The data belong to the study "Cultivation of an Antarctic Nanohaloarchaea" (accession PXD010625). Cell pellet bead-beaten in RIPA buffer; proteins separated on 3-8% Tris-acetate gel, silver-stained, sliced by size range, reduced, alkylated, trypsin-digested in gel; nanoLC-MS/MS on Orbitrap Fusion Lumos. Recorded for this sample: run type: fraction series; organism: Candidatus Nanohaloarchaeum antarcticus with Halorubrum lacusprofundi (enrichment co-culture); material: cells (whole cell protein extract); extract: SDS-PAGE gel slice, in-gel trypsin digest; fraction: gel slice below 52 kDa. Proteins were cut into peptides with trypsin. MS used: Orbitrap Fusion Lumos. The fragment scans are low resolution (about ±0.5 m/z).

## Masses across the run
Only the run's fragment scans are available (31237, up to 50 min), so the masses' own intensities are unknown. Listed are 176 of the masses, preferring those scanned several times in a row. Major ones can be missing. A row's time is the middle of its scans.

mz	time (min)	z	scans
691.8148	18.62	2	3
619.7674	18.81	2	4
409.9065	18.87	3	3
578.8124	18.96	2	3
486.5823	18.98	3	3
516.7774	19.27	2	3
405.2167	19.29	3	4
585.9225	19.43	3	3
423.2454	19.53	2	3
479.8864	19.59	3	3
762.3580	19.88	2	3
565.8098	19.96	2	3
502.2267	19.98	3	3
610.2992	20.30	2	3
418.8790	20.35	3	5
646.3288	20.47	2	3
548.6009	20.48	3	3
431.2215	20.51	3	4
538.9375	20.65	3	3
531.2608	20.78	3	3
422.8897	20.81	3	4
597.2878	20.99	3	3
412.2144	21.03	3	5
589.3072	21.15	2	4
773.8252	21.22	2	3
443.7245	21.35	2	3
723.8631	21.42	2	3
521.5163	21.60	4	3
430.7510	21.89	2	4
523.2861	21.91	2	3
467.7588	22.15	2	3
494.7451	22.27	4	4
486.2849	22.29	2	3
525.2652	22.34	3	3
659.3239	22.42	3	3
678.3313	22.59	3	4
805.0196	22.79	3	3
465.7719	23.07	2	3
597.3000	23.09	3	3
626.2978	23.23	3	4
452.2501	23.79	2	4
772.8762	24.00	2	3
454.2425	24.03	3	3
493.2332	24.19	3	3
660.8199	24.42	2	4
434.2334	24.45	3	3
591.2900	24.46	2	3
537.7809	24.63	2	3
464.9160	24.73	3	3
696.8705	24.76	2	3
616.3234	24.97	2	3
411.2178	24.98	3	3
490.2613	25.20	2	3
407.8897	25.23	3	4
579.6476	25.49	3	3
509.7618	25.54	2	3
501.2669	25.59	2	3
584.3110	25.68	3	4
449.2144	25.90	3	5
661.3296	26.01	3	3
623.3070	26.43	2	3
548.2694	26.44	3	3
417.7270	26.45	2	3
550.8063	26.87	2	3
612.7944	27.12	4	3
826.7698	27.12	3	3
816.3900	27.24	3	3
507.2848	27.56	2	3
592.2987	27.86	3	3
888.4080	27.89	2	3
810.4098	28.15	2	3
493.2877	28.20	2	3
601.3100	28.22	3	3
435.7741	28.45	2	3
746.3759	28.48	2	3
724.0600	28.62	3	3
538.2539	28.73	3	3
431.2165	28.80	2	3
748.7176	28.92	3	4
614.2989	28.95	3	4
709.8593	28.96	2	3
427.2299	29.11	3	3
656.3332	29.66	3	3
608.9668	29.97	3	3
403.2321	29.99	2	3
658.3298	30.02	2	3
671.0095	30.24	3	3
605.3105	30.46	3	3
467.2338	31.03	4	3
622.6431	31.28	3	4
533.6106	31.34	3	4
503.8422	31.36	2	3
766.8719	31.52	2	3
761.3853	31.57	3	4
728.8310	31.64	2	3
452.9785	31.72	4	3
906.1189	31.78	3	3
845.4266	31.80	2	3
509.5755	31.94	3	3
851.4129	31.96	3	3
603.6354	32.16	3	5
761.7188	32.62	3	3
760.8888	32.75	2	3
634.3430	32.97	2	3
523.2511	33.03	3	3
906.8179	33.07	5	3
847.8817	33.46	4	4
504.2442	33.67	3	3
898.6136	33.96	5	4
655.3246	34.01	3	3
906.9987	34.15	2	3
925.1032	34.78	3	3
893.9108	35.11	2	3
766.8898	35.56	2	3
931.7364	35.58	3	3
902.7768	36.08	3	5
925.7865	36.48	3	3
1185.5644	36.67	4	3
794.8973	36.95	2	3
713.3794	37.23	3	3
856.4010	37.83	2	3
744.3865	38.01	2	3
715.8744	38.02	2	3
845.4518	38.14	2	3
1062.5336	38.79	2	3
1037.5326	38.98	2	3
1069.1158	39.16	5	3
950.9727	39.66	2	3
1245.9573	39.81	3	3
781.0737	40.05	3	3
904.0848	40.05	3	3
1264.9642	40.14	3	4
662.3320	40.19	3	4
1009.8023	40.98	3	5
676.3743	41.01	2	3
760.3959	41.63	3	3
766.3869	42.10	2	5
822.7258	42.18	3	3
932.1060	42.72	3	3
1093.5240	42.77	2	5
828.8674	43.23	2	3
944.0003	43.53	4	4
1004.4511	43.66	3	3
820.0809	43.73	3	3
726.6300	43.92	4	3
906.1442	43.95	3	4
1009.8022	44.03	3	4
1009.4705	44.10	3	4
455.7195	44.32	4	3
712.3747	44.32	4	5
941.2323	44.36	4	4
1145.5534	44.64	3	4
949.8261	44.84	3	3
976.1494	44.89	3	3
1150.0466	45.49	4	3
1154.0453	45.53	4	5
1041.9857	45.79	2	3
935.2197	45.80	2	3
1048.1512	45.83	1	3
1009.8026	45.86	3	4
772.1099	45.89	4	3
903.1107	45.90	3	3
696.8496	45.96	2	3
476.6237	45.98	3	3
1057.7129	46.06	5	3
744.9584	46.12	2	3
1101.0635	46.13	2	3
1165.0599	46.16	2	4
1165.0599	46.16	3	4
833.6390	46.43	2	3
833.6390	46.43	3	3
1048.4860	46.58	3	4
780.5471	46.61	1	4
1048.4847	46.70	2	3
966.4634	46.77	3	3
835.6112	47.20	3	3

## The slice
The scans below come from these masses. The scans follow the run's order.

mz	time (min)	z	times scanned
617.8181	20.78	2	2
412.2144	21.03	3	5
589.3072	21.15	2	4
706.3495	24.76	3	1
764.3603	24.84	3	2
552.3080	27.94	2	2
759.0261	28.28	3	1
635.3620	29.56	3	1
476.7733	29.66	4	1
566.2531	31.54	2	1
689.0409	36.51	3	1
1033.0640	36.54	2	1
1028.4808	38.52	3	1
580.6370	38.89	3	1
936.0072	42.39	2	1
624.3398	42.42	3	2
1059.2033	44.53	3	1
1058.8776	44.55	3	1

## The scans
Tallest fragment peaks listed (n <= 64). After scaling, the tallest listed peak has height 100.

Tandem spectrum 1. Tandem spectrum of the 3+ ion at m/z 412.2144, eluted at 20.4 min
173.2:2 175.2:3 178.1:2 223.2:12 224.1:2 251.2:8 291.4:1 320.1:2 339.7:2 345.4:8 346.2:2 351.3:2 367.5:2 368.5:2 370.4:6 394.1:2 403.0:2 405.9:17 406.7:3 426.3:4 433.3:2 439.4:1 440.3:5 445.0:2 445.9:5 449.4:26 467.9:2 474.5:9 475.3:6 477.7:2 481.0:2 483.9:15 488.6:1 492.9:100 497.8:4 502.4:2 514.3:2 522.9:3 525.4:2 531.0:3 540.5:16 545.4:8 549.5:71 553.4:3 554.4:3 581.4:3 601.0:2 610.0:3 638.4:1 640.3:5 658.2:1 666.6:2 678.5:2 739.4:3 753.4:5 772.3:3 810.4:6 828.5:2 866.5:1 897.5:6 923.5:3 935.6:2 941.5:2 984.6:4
Identified fragments:
* 175.2 = y1
* 223.2 = a2
* 251.2 = b2
* 345.4 = y3
* 370.4 = y6^2
* 405.9 = y7^2
* 440.3 = y8-H2O^2
* 445.9 = b8^2
* 449.4 = y8^2
* 474.5 = y4
* 483.9 = y9-H2O^2
* 492.9 = y9^2
* 531.0 = b10^2
* 540.5 = y10-H2O^2
* 545.4 = y5
* 549.5 = y10^2
* 739.4 = y6
* 810.4 = y7
* 897.5 = y8
* 984.6 = y9
Hits:
  HLSSAH[+57.0215]AELGR (confidence 0.75)

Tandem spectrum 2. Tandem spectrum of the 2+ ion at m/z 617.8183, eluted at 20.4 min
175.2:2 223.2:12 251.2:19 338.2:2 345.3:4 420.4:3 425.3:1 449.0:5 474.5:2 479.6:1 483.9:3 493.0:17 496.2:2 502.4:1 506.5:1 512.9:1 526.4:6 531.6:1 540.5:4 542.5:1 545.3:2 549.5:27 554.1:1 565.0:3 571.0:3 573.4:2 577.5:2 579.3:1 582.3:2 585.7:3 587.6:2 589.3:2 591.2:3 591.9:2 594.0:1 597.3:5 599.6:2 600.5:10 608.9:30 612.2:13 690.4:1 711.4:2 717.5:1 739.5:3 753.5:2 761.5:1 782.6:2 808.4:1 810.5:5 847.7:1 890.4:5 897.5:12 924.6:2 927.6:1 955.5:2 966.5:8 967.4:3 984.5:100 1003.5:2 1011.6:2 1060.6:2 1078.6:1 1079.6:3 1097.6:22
Identified fragments:
* 175.2 = y1
* 223.2 = a2
* 251.2 = b2
* 345.3 = y3
* 483.9 = y9-H2O^2
* 493.0 = y9^2
* 545.3 = y5
* 549.5 = y10^2
* 608.9 = precursor-H2O^2
* 739.5 = y6
* 810.5 = y7
* 890.4 = b8
* 897.5 = y8
* 966.5 = y9-H2O
* 984.5 = y9
* 1003.5 = b9
* 1060.6 = b10
* 1079.6 = y10-H2O
* 1097.6 = y10
Hits:
  HLSSAH[+57.0215]AELGR (confidence 0.90)

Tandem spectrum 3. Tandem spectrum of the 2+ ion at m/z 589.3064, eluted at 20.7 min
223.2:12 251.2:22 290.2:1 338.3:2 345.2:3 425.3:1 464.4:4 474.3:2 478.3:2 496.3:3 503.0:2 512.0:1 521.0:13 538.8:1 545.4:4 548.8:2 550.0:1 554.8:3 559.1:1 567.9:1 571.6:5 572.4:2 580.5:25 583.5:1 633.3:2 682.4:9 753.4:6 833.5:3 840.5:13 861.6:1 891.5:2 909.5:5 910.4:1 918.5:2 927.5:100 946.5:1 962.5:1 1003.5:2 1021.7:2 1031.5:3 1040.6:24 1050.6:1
Against scan 2, the neutral mass is about 57.02 Da lighter. The peaks in common include scan 2's b2, y3 and y5. Shifted by that mass: that scan's b8 to 833.5, b9 to 946.5, b10 to 1003.5, y6 to 682.4, y7 to 753.4.
Identified fragments:
* 223.2 = a2
* 251.2 = b2
* 338.3 = b3
* 345.2 = y3
* 464.4 = y9^2
* 474.3 = y4
* 478.3 = b5-H2O
* 496.3 = b5
* 521.0 = y10^2
* 545.4 = y5
* 580.5 = precursor-H2O^2
* 633.3 = b6
* 682.4 = y6
* 753.4 = y7
* 833.5 = b8
* 840.5 = y8
* 909.5 = y9-H2O
* 927.5 = y9
* 946.5 = b9
* 1003.5 = b10
* 1040.6 = y10
Hits:
  HLSSAHAELGR (confidence 0.99)

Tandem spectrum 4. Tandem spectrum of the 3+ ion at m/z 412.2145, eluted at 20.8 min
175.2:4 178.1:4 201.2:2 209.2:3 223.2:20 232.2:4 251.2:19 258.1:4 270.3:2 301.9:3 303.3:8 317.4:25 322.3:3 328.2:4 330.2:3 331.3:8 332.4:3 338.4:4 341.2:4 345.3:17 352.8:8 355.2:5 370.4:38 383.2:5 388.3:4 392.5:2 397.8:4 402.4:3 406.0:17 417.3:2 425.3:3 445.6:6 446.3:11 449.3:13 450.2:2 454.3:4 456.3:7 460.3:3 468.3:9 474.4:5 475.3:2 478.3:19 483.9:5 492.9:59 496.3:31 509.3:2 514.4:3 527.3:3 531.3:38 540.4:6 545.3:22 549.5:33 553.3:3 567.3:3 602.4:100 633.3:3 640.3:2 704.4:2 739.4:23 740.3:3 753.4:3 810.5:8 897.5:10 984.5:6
The same neutral mass as scan 2, at another charge and at about the same time. A modification may sit on another residue here, which would move the fragments between the two sites. The peaks in common include that scan's y1, y3, y6, y7, y8, y9, y9^2 and y10^2.
Identified fragments:
* 175.2 = y1
* 223.2 = a2
* 232.2 = y2
* 251.2 = b2
* 301.9 = y5^2
* 317.4 = b6^2
* 328.2 = y3-NH3
* 345.3 = y3
* 352.8 = b7^2
* 370.4 = y6^2
* 406.0 = y7^2
* 425.3 = b4
* 449.3 = y8^2
* 468.3 = a5
* 478.3 = b5-H2O
* 492.9 = y9^2
* 496.3 = b5
* 531.3 = y4
* 549.5 = y10^2
* 602.4 = y5
* 633.3 = b6
* 704.4 = b7
* 739.4 = y6
* 740.3 = y6+i
* 810.5 = y7
* 897.5 = y8
* 984.5 = y9
Hits:
  HLSSAHAE[+57.0215]LGR (confidence 0.75)

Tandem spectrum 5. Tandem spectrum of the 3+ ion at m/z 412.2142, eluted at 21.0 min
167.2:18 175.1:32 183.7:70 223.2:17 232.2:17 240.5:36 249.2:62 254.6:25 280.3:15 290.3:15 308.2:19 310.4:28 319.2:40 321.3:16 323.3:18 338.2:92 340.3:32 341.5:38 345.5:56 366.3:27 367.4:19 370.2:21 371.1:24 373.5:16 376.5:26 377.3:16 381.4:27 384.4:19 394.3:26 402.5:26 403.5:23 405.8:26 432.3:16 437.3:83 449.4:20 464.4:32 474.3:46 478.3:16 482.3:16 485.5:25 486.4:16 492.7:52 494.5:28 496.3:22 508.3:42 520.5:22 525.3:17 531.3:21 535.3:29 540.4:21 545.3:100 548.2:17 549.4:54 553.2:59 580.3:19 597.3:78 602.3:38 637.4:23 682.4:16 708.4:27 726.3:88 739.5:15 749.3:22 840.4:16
Identified fragments: none
Hits: no reliable match

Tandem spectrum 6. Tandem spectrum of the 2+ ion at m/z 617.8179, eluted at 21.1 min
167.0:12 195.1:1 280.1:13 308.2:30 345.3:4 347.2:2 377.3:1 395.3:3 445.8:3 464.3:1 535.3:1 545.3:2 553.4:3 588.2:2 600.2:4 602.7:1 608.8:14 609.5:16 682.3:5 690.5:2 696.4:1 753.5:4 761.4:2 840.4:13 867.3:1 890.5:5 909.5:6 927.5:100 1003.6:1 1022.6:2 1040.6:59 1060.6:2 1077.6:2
The same precursor as scan 2. A modification may sit on another residue here, which would move the fragments between the two sites. Shared peaks include that scan's b8, b9, b10 and y3.
Identified fragments:
* 167.0 = a1
* 280.1 = a2
* 308.2 = b2
* 345.3 = y3
* 377.3 = b3-H2O
* 395.3 = b3
* 445.8 = b8^2
* 535.3 = b5-H2O
* 553.4 = b5
* 608.8 = precursor-H2O^2
* 682.3 = y6
* 690.5 = b6
* 753.5 = y7
* 840.4 = y8
* 890.5 = b8
* 909.5 = y9-H2O
* 927.5 = y9
* 1003.6 = b9
* 1022.6 = y10-H2O
* 1040.6 = y10
* 1060.6 = b10
Hits:
  H[+57.0215]LSSAHAELGR (confidence 0.80)
  [+57.0215]-HLSSAHAELGR (confidence 0.10)
Localization is not certain.

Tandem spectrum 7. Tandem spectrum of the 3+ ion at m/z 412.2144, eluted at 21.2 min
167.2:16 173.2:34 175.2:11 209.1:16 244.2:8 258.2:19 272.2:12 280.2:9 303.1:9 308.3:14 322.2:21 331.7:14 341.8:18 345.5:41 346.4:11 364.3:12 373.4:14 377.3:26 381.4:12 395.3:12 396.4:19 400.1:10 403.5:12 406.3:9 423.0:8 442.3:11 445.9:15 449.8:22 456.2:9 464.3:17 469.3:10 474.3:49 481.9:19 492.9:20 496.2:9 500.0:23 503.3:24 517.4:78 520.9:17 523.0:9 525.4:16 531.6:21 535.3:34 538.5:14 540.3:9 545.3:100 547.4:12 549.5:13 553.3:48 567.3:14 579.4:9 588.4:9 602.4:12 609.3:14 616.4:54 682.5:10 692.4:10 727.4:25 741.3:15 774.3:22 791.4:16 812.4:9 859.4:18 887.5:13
Identified fragments:
* 173.2 = y3^2
* 175.2 = y1
* 280.2 = a2
* 308.3 = b2
* 341.8 = y6^2
* 345.5 = b6^2
* 377.3 = y7^2 or b3-H2O
* 381.4 = b7^2
* 395.3 = b3
* 445.9 = b8^2
* 464.3 = y9^2 or b4-H2O
* 474.3 = y4
* 520.9 = y10^2
* 535.3 = b5-H2O
* 545.3 = y5
* 553.3 = b5
* 682.5 = y6
Hits:
  H[+57.0215]LSSAHAELGR (confidence 0.40)
  [+57.0215]-HLSSAHAELGR (confidence 0.35)
Localization is not certain.

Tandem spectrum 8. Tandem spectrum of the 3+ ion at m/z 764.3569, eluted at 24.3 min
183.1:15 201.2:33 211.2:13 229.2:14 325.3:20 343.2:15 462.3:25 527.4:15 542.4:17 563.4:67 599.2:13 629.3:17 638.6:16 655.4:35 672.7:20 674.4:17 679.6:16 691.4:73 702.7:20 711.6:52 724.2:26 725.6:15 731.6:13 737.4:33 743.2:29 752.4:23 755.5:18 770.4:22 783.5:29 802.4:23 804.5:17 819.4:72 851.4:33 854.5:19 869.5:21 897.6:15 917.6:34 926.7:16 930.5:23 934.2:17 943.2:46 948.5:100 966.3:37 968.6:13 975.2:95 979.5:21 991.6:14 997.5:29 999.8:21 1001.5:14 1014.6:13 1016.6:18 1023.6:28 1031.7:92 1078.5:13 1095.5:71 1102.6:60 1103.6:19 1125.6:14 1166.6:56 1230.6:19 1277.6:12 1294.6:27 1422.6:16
Identified fragments:
* 201.2 = a2
* 211.2 = b2-H2O
* 229.2 = b2
* 325.3 = b3-H2O
* 343.2 = b3
* 462.3 = y4
* 527.4 = b5
* 563.4 = y5 or b10^2
* 599.2 = b11^2
* 655.4 = b6
* 672.7 = b12^2
* 674.4 = y6-NH3
* 691.4 = y6
* 711.6 = y12^2
* 752.4 = b7-H2O or y13-H2O^2
* 770.4 = b7
* 802.4 = y7-NH3
* 819.4 = y7
* 851.4 = b8-H2O
* 869.5 = b8
* 926.7 = y16^2
* 930.5 = y8-H2O
* 948.5 = y8
* 975.2 = y17^2
* 979.5 = b9-H2O
* 997.5 = b9
* 1078.5 = y9-NH3
* 1095.5 = y9
* 1125.6 = b10
* 1166.6 = y10
* 1277.6 = y11-NH3
* 1294.6 = y11
* 1422.6 = y12
Hits:
  EVNPSKDVQQAM[+15.9949]EQQTSAER (confidence 0.99)

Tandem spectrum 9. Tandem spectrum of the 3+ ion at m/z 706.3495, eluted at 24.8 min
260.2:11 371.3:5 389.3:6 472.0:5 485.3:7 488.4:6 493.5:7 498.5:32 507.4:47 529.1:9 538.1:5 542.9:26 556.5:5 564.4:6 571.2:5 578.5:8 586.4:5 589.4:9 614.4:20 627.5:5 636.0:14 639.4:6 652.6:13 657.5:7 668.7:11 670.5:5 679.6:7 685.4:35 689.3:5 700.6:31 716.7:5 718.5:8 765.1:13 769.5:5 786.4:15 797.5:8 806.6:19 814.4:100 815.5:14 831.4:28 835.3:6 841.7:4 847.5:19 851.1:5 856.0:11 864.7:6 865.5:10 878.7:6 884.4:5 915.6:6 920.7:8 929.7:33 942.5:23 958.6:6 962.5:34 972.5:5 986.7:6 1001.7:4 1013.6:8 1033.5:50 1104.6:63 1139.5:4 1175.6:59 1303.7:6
Identified fragments:
* 260.2 = y2
* 371.3 = y3-H2O
* 389.3 = y3
* 485.3 = b4
* 488.4 = y4
* 498.5 = b9-H2O^2
* 507.4 = b9^2
* 542.9 = b10^2
* 578.5 = b11^2
* 589.4 = y5
* 614.4 = b5
* 636.0 = b12^2
* 652.6 = y12^2
* 685.4 = b6
* 718.5 = y6
* 765.1 = b14^2
* 786.4 = a7
* 806.6 = b15-H2O^2
* 814.4 = b7
* 847.5 = y7
* 856.0 = b16-H2O^2
* 920.7 = b17-H2O^2
* 929.7 = b17^2
* 942.5 = b8
* 962.5 = y8
* 1013.6 = b9
* 1033.5 = y9
* 1104.6 = y10
* 1175.6 = y11
* 1303.7 = y12
Hits:
  RQAEEAEKAAADEETVELK (confidence 0.99)

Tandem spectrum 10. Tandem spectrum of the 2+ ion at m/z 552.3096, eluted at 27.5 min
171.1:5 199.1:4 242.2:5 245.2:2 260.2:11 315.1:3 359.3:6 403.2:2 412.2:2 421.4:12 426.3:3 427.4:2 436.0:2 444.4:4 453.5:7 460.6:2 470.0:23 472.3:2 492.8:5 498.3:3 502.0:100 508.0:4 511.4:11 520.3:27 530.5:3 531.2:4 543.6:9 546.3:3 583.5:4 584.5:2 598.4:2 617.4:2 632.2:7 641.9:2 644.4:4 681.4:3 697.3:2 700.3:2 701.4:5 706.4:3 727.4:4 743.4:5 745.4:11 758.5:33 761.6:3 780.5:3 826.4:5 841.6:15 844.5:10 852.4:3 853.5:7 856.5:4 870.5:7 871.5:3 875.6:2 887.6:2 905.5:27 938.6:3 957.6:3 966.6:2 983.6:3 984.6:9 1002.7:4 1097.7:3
Identified fragments:
* 171.1 = a2
* 199.1 = b2
* 242.2 = y2-H2O
* 260.2 = y2
* 359.3 = y3
* 403.2 = b4
* 472.3 = y4
* 502.0 = y9^2
* 543.6 = precursor-H2O^2
* 632.2 = b6
* 701.4 = y6
* 727.4 = b7-H2O
* 745.4 = b7
* 758.5 = y7
* 826.4 = b8-H2O
* 844.5 = b8
* 887.6 = y8-H2O
* 905.5 = y8
* 957.6 = b9
* 984.6 = y9-H2O
* 1002.7 = y9
Hits:
  TPM[+15.9949]GTQIVLK (confidence 0.99)

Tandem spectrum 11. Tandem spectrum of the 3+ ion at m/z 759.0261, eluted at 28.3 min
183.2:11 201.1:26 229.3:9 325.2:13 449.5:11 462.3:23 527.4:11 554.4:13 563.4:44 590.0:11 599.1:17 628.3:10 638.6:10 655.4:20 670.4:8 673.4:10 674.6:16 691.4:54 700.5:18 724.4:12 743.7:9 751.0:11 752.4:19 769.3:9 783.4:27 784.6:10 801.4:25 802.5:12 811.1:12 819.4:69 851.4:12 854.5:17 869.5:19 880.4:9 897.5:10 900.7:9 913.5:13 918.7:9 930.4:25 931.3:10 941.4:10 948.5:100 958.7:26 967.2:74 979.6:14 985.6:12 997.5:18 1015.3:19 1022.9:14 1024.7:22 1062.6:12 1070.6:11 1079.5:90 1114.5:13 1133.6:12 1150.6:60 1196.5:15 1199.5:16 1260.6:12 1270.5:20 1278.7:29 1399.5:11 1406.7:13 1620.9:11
Relative to scan 8, this peptide measures about 15.99 Da lighter. Shared peaks include scan 8's b6, b8, b9, b11^2, y4, y6, y7 and y8. Shifted by that mass, divided by the ion's charge: that scan's y9 to 1079.5, y10 to 1150.6, y11 to 1278.7, y12 to 1406.7, y16^2 to 918.7.
Identified fragments:
* 201.1 = a2
* 229.3 = b2
* 325.2 = b3-H2O
* 462.3 = y4
* 527.4 = b5
* 554.4 = b10-H2O^2
* 563.4 = y5 or b10^2
* 590.0 = b11-H2O^2
* 599.1 = b11^2
* 655.4 = b6
* 673.4 = y6-H2O
* 691.4 = y6
* 752.4 = b7-H2O
* 801.4 = y7-H2O
* 802.5 = y7-H2O+i
* 811.1 = y14^2
* 819.4 = y7
* 851.4 = b8-H2O
* 869.5 = b8
* 918.7 = y16^2
* 930.4 = y8-H2O
* 931.3 = y8-H2O+i
* 948.5 = y8
* 967.2 = y17^2
* 979.6 = b9-H2O
* 997.5 = b9
* 1079.5 = y9
* 1133.6 = y10-NH3
* 1150.6 = y10
* 1278.7 = y11
* 1406.7 = y12
* 1620.9 = y14
Hits:
  EVNPSKDVQQAMEQQTSAER (confidence 0.99)

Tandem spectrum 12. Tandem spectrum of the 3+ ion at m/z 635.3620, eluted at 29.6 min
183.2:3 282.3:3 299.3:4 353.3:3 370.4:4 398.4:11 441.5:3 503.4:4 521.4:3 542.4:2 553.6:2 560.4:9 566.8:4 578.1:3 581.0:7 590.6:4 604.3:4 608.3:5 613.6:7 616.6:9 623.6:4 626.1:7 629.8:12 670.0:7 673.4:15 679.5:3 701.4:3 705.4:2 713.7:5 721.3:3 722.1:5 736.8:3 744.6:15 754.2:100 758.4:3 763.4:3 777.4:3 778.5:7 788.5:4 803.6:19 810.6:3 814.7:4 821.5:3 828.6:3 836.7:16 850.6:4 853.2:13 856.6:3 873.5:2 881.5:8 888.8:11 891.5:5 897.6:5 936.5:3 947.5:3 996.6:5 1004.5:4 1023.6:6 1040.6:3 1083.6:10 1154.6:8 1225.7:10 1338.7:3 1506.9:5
Identified fragments:
* 183.2 = b2-NH3
* 282.3 = b3-NH3
* 299.3 = b3
* 370.4 = a4
* 398.4 = b4
* 503.4 = y5
* 560.4 = y6
* 578.1 = y12^2
* 581.0 = b12^2
* 613.6 = y13^2
* 616.6 = b13^2
* 629.8 = precursor-H2O^3
* 670.0 = y14^2
* 673.4 = y7
* 679.5 = b7
* 701.4 = b15^2
* 705.4 = y15^2
* 744.6 = y8
* 754.2 = y16^2
* 803.6 = y17^2
* 821.5 = b9
* 853.2 = y18^2
* 856.6 = b19-H2O^2
* 881.5 = y9
* 888.8 = y19^2
* 891.5 = b10-NH3
* 996.6 = y10
* 1023.6 = b11
* 1083.6 = y11
* 1154.6 = y12
* 1225.7 = y13
* 1338.7 = y14
* 1506.9 = y16
Hits:
  KAVVPAIAASDHALGAVASR (confidence 0.99)

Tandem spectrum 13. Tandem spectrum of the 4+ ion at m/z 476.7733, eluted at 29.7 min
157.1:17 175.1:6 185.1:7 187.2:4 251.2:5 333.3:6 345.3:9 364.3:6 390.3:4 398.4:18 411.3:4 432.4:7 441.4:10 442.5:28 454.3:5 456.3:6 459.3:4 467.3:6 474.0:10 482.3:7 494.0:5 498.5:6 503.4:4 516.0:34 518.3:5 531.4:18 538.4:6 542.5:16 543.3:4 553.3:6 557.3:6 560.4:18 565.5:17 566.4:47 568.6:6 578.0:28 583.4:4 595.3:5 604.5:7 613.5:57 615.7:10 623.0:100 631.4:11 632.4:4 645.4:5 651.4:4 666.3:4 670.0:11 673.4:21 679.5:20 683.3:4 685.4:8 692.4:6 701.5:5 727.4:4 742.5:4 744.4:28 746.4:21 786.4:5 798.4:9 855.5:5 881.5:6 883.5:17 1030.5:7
The same neutral mass as scan 12, in a different charge state and at about the same time. The peaks in common include scan 12's y5, y6, y7, y8, y9, y12^2, y13^2 and y14^2.
Identified fragments:
* 157.1 = y1-H2O
* 175.1 = y1
* 333.3 = y3
* 398.4 = b4
* 432.4 = y4
* 441.4 = y9^2
* 503.4 = y5
* 538.4 = a6
* 542.5 = y11^2
* 560.4 = y6
* 566.4 = b6
* 578.0 = y12^2
* 613.5 = y13^2
* 670.0 = y14^2
* 673.4 = y7
* 679.5 = b7
* 701.5 = b15^2
* 744.4 = y8
* 786.4 = b17^2
* 881.5 = y9
Hits:
  KAVVPAIAASDHALGAVASR (confidence 0.99)

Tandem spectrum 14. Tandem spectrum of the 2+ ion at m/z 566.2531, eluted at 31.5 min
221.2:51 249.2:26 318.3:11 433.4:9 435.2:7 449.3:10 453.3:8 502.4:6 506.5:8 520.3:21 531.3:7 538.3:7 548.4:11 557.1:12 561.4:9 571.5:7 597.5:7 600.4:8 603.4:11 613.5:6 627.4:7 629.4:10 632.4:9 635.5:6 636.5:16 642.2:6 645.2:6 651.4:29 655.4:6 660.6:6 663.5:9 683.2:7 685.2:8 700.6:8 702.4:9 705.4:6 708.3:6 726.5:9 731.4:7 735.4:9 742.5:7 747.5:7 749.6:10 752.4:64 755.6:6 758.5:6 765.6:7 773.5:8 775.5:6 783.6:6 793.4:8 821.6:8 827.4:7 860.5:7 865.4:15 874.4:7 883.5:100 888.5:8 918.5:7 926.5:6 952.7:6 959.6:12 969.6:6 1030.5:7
Identified fragments:
* 221.2 = a2
* 249.2 = b2
* 318.3 = y3
* 433.4 = y8-H2O^2
* 449.3 = y4
* 453.3 = a4
* 520.3 = y5
* 557.1 = precursor-H2O^2
* 651.4 = y6
* 655.4 = a6
* 735.4 = y7-NH3
* 752.4 = y7
* 865.4 = y8-H2O
* 883.5 = y8
* 1030.5 = y9
Hits:
  TFMTMAMNGK (confidence 0.99)

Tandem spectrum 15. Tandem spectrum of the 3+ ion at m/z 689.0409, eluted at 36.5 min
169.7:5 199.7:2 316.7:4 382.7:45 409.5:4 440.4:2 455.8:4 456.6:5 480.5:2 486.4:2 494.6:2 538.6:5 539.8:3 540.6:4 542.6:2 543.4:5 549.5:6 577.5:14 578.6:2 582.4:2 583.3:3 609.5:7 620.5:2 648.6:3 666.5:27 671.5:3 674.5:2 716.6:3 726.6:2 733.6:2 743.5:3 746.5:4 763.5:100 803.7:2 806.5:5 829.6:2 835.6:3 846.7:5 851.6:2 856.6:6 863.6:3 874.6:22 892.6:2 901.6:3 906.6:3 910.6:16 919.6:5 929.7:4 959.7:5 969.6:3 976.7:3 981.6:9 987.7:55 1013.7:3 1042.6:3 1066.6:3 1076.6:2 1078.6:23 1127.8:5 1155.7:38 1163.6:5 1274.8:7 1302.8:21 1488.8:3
Identified fragments:
* 409.5 = y3
* 440.4 = b4
* 455.8 = y8^2
* 494.6 = b9^2
* 577.5 = b5
* 609.5 = y5
* 666.5 = y6
* 674.5 = b6
* 733.6 = a7
* 743.5 = b7-H2O
* 746.5 = y7-NH3
* 763.5 = y7
* 846.7 = a8
* 856.6 = b8-H2O
* 874.6 = b8
* 910.6 = y8
* 976.7 = y18^2
* 981.6 = y9
* 987.7 = b9
* 1078.6 = y10
* 1155.7 = b11
* 1302.8 = b12
Hits:
  IINVHPSLLPAFPGAEAYR (confidence 0.90)

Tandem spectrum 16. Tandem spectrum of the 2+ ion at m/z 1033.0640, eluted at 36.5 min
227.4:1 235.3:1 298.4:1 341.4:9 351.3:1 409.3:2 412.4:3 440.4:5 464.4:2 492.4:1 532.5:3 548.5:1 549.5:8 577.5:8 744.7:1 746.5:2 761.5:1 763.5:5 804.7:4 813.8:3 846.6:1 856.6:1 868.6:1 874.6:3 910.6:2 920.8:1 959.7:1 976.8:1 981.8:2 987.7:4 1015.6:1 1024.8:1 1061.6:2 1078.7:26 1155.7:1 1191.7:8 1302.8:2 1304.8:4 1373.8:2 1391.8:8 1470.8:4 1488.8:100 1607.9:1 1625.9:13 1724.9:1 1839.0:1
The same neutral mass as scan 15, at another charge and at about the same time. Recurring here: scan 15's b5, b8, b9, b11, b12, y3, y7 and y10.
Identified fragments:
* 341.4 = b3
* 409.3 = y3
* 412.4 = a4
* 440.4 = b4
* 549.5 = a5
* 577.5 = b5
* 761.5 = b7
* 763.5 = y7
* 804.7 = y15-H2O^2
* 813.8 = y15^2
* 856.6 = b8-H2O
* 874.6 = b8
* 987.7 = b9
* 1078.7 = y10
* 1155.7 = b11
* 1191.7 = y11
* 1302.8 = b12
* 1304.8 = y12
* 1373.8 = y13-H2O
* 1391.8 = y13
* 1470.8 = y14-H2O
* 1488.8 = y14
* 1625.9 = y15
Hits:
  IINVHPSLLPAFPGAEAYR (confidence 0.99)

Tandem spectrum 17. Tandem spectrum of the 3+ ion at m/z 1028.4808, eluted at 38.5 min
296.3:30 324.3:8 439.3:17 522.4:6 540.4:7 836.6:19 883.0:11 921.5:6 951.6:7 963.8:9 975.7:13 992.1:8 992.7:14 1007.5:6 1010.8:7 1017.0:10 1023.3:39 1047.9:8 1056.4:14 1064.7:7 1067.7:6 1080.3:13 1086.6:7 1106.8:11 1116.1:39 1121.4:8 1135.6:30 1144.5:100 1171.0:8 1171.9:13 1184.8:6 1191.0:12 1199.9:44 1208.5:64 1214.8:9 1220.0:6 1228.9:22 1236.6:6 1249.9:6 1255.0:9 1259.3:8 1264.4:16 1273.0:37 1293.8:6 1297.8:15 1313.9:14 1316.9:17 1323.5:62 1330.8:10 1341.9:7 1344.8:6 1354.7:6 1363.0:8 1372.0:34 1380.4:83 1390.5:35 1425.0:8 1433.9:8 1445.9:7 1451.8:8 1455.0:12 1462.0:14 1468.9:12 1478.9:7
Identified fragments:
* 296.3 = a2
* 324.3 = b2
* 439.3 = b3
* 522.4 = b4-H2O
* 540.4 = b4
* 836.6 = y7
* 1010.8 = b16^2
* 1064.7 = y9
* 1106.8 = y18-H2O^2
* 1116.1 = y18^2
* 1135.6 = b10
* 1144.5 = y19^2
* 1184.8 = y10-NH3
* 1208.5 = y20^2
* 1259.3 = b20^2
* 1273.0 = y21^2
* 1323.5 = y22^2
* 1330.8 = y11
* 1372.0 = y23-H2O^2
* 1390.5 = b22^2
* 1425.0 = b23-H2O^2
* 1433.9 = b23^2
Hits:
  C[+57.0215]YDTEQGPAIFRWEEHLDRLFDSAK (confidence 0.99)

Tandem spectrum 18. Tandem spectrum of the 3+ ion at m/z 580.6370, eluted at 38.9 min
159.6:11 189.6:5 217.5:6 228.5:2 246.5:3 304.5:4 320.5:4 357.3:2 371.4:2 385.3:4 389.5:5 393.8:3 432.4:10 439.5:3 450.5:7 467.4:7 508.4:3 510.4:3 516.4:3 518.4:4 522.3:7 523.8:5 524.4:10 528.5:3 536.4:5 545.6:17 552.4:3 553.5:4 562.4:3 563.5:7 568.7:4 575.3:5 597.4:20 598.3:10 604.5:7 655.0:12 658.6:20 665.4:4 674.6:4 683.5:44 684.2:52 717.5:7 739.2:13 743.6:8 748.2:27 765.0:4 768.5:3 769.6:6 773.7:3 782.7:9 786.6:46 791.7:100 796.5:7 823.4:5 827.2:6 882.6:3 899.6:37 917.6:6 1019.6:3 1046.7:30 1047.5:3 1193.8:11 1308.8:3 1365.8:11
Identified fragments:
* 357.3 = b4-H2O
* 393.8 = y6^2
* 432.4 = y3 or b5
* 545.6 = y4
* 597.4 = y9^2
* 655.0 = y10^2 or b12^2
* 658.6 = y5
* 683.5 = y11^2
* 739.2 = y12-H2O^2
* 748.2 = y12^2
* 768.5 = y6-H2O
* 769.6 = y6-NH3
* 782.7 = y13-H2O^2
* 786.6 = y6
* 791.7 = y13^2
* 823.4 = b8-H2O
* 827.2 = y14^2
* 899.6 = y7
* 1046.7 = y8
* 1047.5 = y8+i
* 1193.8 = y9
* 1365.8 = y11
Hits:
  SASEGDFFIQLLKER (confidence 0.99)

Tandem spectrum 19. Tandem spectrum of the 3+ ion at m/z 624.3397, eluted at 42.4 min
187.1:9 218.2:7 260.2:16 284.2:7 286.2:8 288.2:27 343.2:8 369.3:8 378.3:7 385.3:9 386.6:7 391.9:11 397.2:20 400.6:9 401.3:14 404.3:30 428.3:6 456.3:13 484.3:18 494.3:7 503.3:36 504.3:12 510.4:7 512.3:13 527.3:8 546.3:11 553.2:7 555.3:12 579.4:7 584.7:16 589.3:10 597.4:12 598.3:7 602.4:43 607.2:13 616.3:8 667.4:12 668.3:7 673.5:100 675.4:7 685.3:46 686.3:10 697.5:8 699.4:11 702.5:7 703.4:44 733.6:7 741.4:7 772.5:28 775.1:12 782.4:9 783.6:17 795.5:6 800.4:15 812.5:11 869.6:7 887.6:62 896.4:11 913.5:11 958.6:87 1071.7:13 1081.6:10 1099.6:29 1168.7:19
Identified fragments:
* 218.2 = y2
* 260.2 = a2
* 288.2 = b2
* 401.3 = b3
* 404.3 = y3
* 503.3 = y4
* 504.3 = y4+i
* 527.3 = y10-H2O^2
* 602.4 = y5
* 616.3 = b5
* 673.5 = y6
* 675.4 = a6
* 703.4 = b6
* 772.5 = y7
* 782.4 = b7-H2O
* 783.6 = y15-H2O^2
* 800.4 = b7
* 887.6 = y8
* 896.4 = b8-NH3
* 913.5 = b8
* 958.6 = y9
* 1071.7 = y10
* 1081.6 = b10-H2O
* 1099.6 = b10
* 1168.7 = y11
Hits:
  TWITNSPIADVAVVWAK (confidence 0.99)

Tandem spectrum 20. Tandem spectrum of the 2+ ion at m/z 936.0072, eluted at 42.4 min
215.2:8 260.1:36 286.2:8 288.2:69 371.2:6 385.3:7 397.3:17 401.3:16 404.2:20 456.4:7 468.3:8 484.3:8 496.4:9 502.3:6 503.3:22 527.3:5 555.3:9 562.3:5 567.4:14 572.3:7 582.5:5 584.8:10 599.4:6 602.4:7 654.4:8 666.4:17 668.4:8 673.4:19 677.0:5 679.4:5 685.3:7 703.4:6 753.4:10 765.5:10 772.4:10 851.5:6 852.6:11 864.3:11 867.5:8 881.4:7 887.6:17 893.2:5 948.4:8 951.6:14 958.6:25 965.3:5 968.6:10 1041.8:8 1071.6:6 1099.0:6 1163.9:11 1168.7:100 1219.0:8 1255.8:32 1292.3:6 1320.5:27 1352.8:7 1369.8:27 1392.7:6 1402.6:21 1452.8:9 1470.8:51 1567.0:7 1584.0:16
Same neutral mass as scan 19, at another charge and at about the same time. The peaks in common include that scan's y3, y4, y5, y6, y8, y9, y10 and y11.
Identified fragments:
* 260.1 = a2
* 288.2 = b2
* 401.3 = b3
* 404.2 = y3
* 484.3 = b4-H2O
* 502.3 = b4
* 503.3 = y4
* 584.8 = y11^2
* 599.4 = b5-NH3
* 602.4 = y5
* 673.4 = y6
* 685.3 = b6-H2O
* 703.4 = b6
* 772.4 = y7 or a7
* 887.6 = y8
* 958.6 = y9
* 1071.6 = y10
* 1168.7 = y11
* 1255.8 = y12
* 1352.8 = y13-NH3
* 1369.8 = y13
* 1452.8 = y14-H2O
* 1470.8 = y14
* 1567.0 = y15-NH3
* 1584.0 = y15
Hits:
  TWITNSPIADVAVVWAK (confidence 0.99)

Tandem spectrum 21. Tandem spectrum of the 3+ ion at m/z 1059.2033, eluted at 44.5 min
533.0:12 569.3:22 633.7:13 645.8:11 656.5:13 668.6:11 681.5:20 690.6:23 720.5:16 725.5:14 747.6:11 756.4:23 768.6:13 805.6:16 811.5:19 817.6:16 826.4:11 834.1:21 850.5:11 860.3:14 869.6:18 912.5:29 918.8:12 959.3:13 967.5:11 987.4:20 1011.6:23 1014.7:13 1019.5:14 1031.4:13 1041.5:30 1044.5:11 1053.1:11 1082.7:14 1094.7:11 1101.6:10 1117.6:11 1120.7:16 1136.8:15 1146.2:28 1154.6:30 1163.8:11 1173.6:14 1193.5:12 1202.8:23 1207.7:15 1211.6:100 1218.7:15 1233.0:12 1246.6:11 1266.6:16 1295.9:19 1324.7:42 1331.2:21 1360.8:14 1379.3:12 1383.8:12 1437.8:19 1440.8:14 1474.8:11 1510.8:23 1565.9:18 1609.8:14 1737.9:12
Identified fragments:
* 569.3 = y5
* 656.5 = b7
* 690.6 = b15^2
* 805.6 = b17^2
* 811.5 = y7
* 834.1 = b18^2
* 869.6 = b19^2
* 912.5 = y8
* 1041.5 = y9
* 1053.1 = precursor-H2O^3
* 1154.6 = y10
* 1173.6 = b25-H2O^2
* 1207.7 = b13
* 1211.6 = y11
* 1295.9 = y26^2
* 1324.7 = y12
* 1437.8 = y13
* 1474.8 = y30^2
* 1510.8 = b16
* 1565.9 = y15
* 1609.8 = b17
* 1737.9 = b19
Hits:
  LIAETGAGQHGTATAMVGALLGLETEIYMGAK selected as M+1 (confidence 0.70)
  LIAETGAGQ[+0.9840]HGTATAMVGALLGLETEIYMGAK (confidence 0.10)
The 1 Da shift has two readings: isotope or deamidation.

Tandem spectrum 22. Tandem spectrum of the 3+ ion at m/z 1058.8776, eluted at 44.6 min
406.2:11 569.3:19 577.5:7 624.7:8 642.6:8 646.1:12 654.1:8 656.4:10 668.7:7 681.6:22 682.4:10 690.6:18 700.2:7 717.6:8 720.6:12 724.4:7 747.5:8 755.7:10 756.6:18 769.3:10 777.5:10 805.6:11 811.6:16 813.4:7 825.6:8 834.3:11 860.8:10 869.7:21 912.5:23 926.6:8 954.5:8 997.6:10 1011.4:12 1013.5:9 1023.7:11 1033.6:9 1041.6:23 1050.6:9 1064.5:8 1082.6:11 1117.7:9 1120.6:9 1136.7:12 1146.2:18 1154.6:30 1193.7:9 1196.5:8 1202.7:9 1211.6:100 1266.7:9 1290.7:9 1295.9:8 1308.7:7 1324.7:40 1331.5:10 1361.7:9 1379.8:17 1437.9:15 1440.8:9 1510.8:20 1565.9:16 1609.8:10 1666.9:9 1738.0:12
Identified fragments:
* 406.2 = y4
* 569.3 = y5
* 656.4 = b7
* 682.4 = y6
* 690.6 = b15^2
* 805.6 = b17^2
* 811.6 = y7
* 869.7 = b19^2
* 912.5 = y8
* 1011.4 = b22^2 or y20-H2O^2
* 1041.6 = y9
* 1136.7 = b12
* 1154.6 = y10
* 1193.7 = y11-H2O
* 1211.6 = y11
* 1290.7 = b14-H2O
* 1295.9 = y26^2
* 1308.7 = b14
* 1324.7 = y12
* 1361.7 = b15-H2O
* 1379.8 = b15
* 1437.9 = y13
* 1510.8 = b16
* 1565.9 = y15
* 1609.8 = b17
* 1666.9 = b18
* 1738.0 = b19
Hits:
  LIAETGAGQHGTATAMVGALLGLETEIYMGAK (confidence 0.99)

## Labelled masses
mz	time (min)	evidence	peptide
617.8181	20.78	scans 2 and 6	HLSSAH[+57.0215]AELGR
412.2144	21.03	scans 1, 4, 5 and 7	HLSSAHAE[+57.0215]LGR (uncertain)
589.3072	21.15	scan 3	HLSSAHAELGR
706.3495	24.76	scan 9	RQAEEAEKAAADEETVELK
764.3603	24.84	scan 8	EVNPSKDVQQAM[+15.9949]EQQTSAER
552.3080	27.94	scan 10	TPM[+15.9949]GTQIVLK
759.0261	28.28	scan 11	EVNPSKDVQQAMEQQTSAER
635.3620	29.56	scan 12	KAVVPAIAASDHALGAVASR
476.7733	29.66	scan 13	KAVVPAIAASDHALGAVASR
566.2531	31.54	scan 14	TFMTMAMNGK
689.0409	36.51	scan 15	IINVHPSLLPAFPGAEAYR
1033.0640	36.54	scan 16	IINVHPSLLPAFPGAEAYR
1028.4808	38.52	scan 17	C[+57.0215]YDTEQGPAIFRWEEHLDRLFDSAK
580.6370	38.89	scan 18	SASEGDFFIQLLKER
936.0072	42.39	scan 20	TWITNSPIADVAVVWAK
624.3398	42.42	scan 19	TWITNSPIADVAVVWAK
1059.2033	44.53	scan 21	LIAETGAGQHGTATAMVGALLGLETEIYMGAK selected as M+1 (uncertain)
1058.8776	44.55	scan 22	LIAETGAGQHGTATAMVGALLGLETEIYMGAK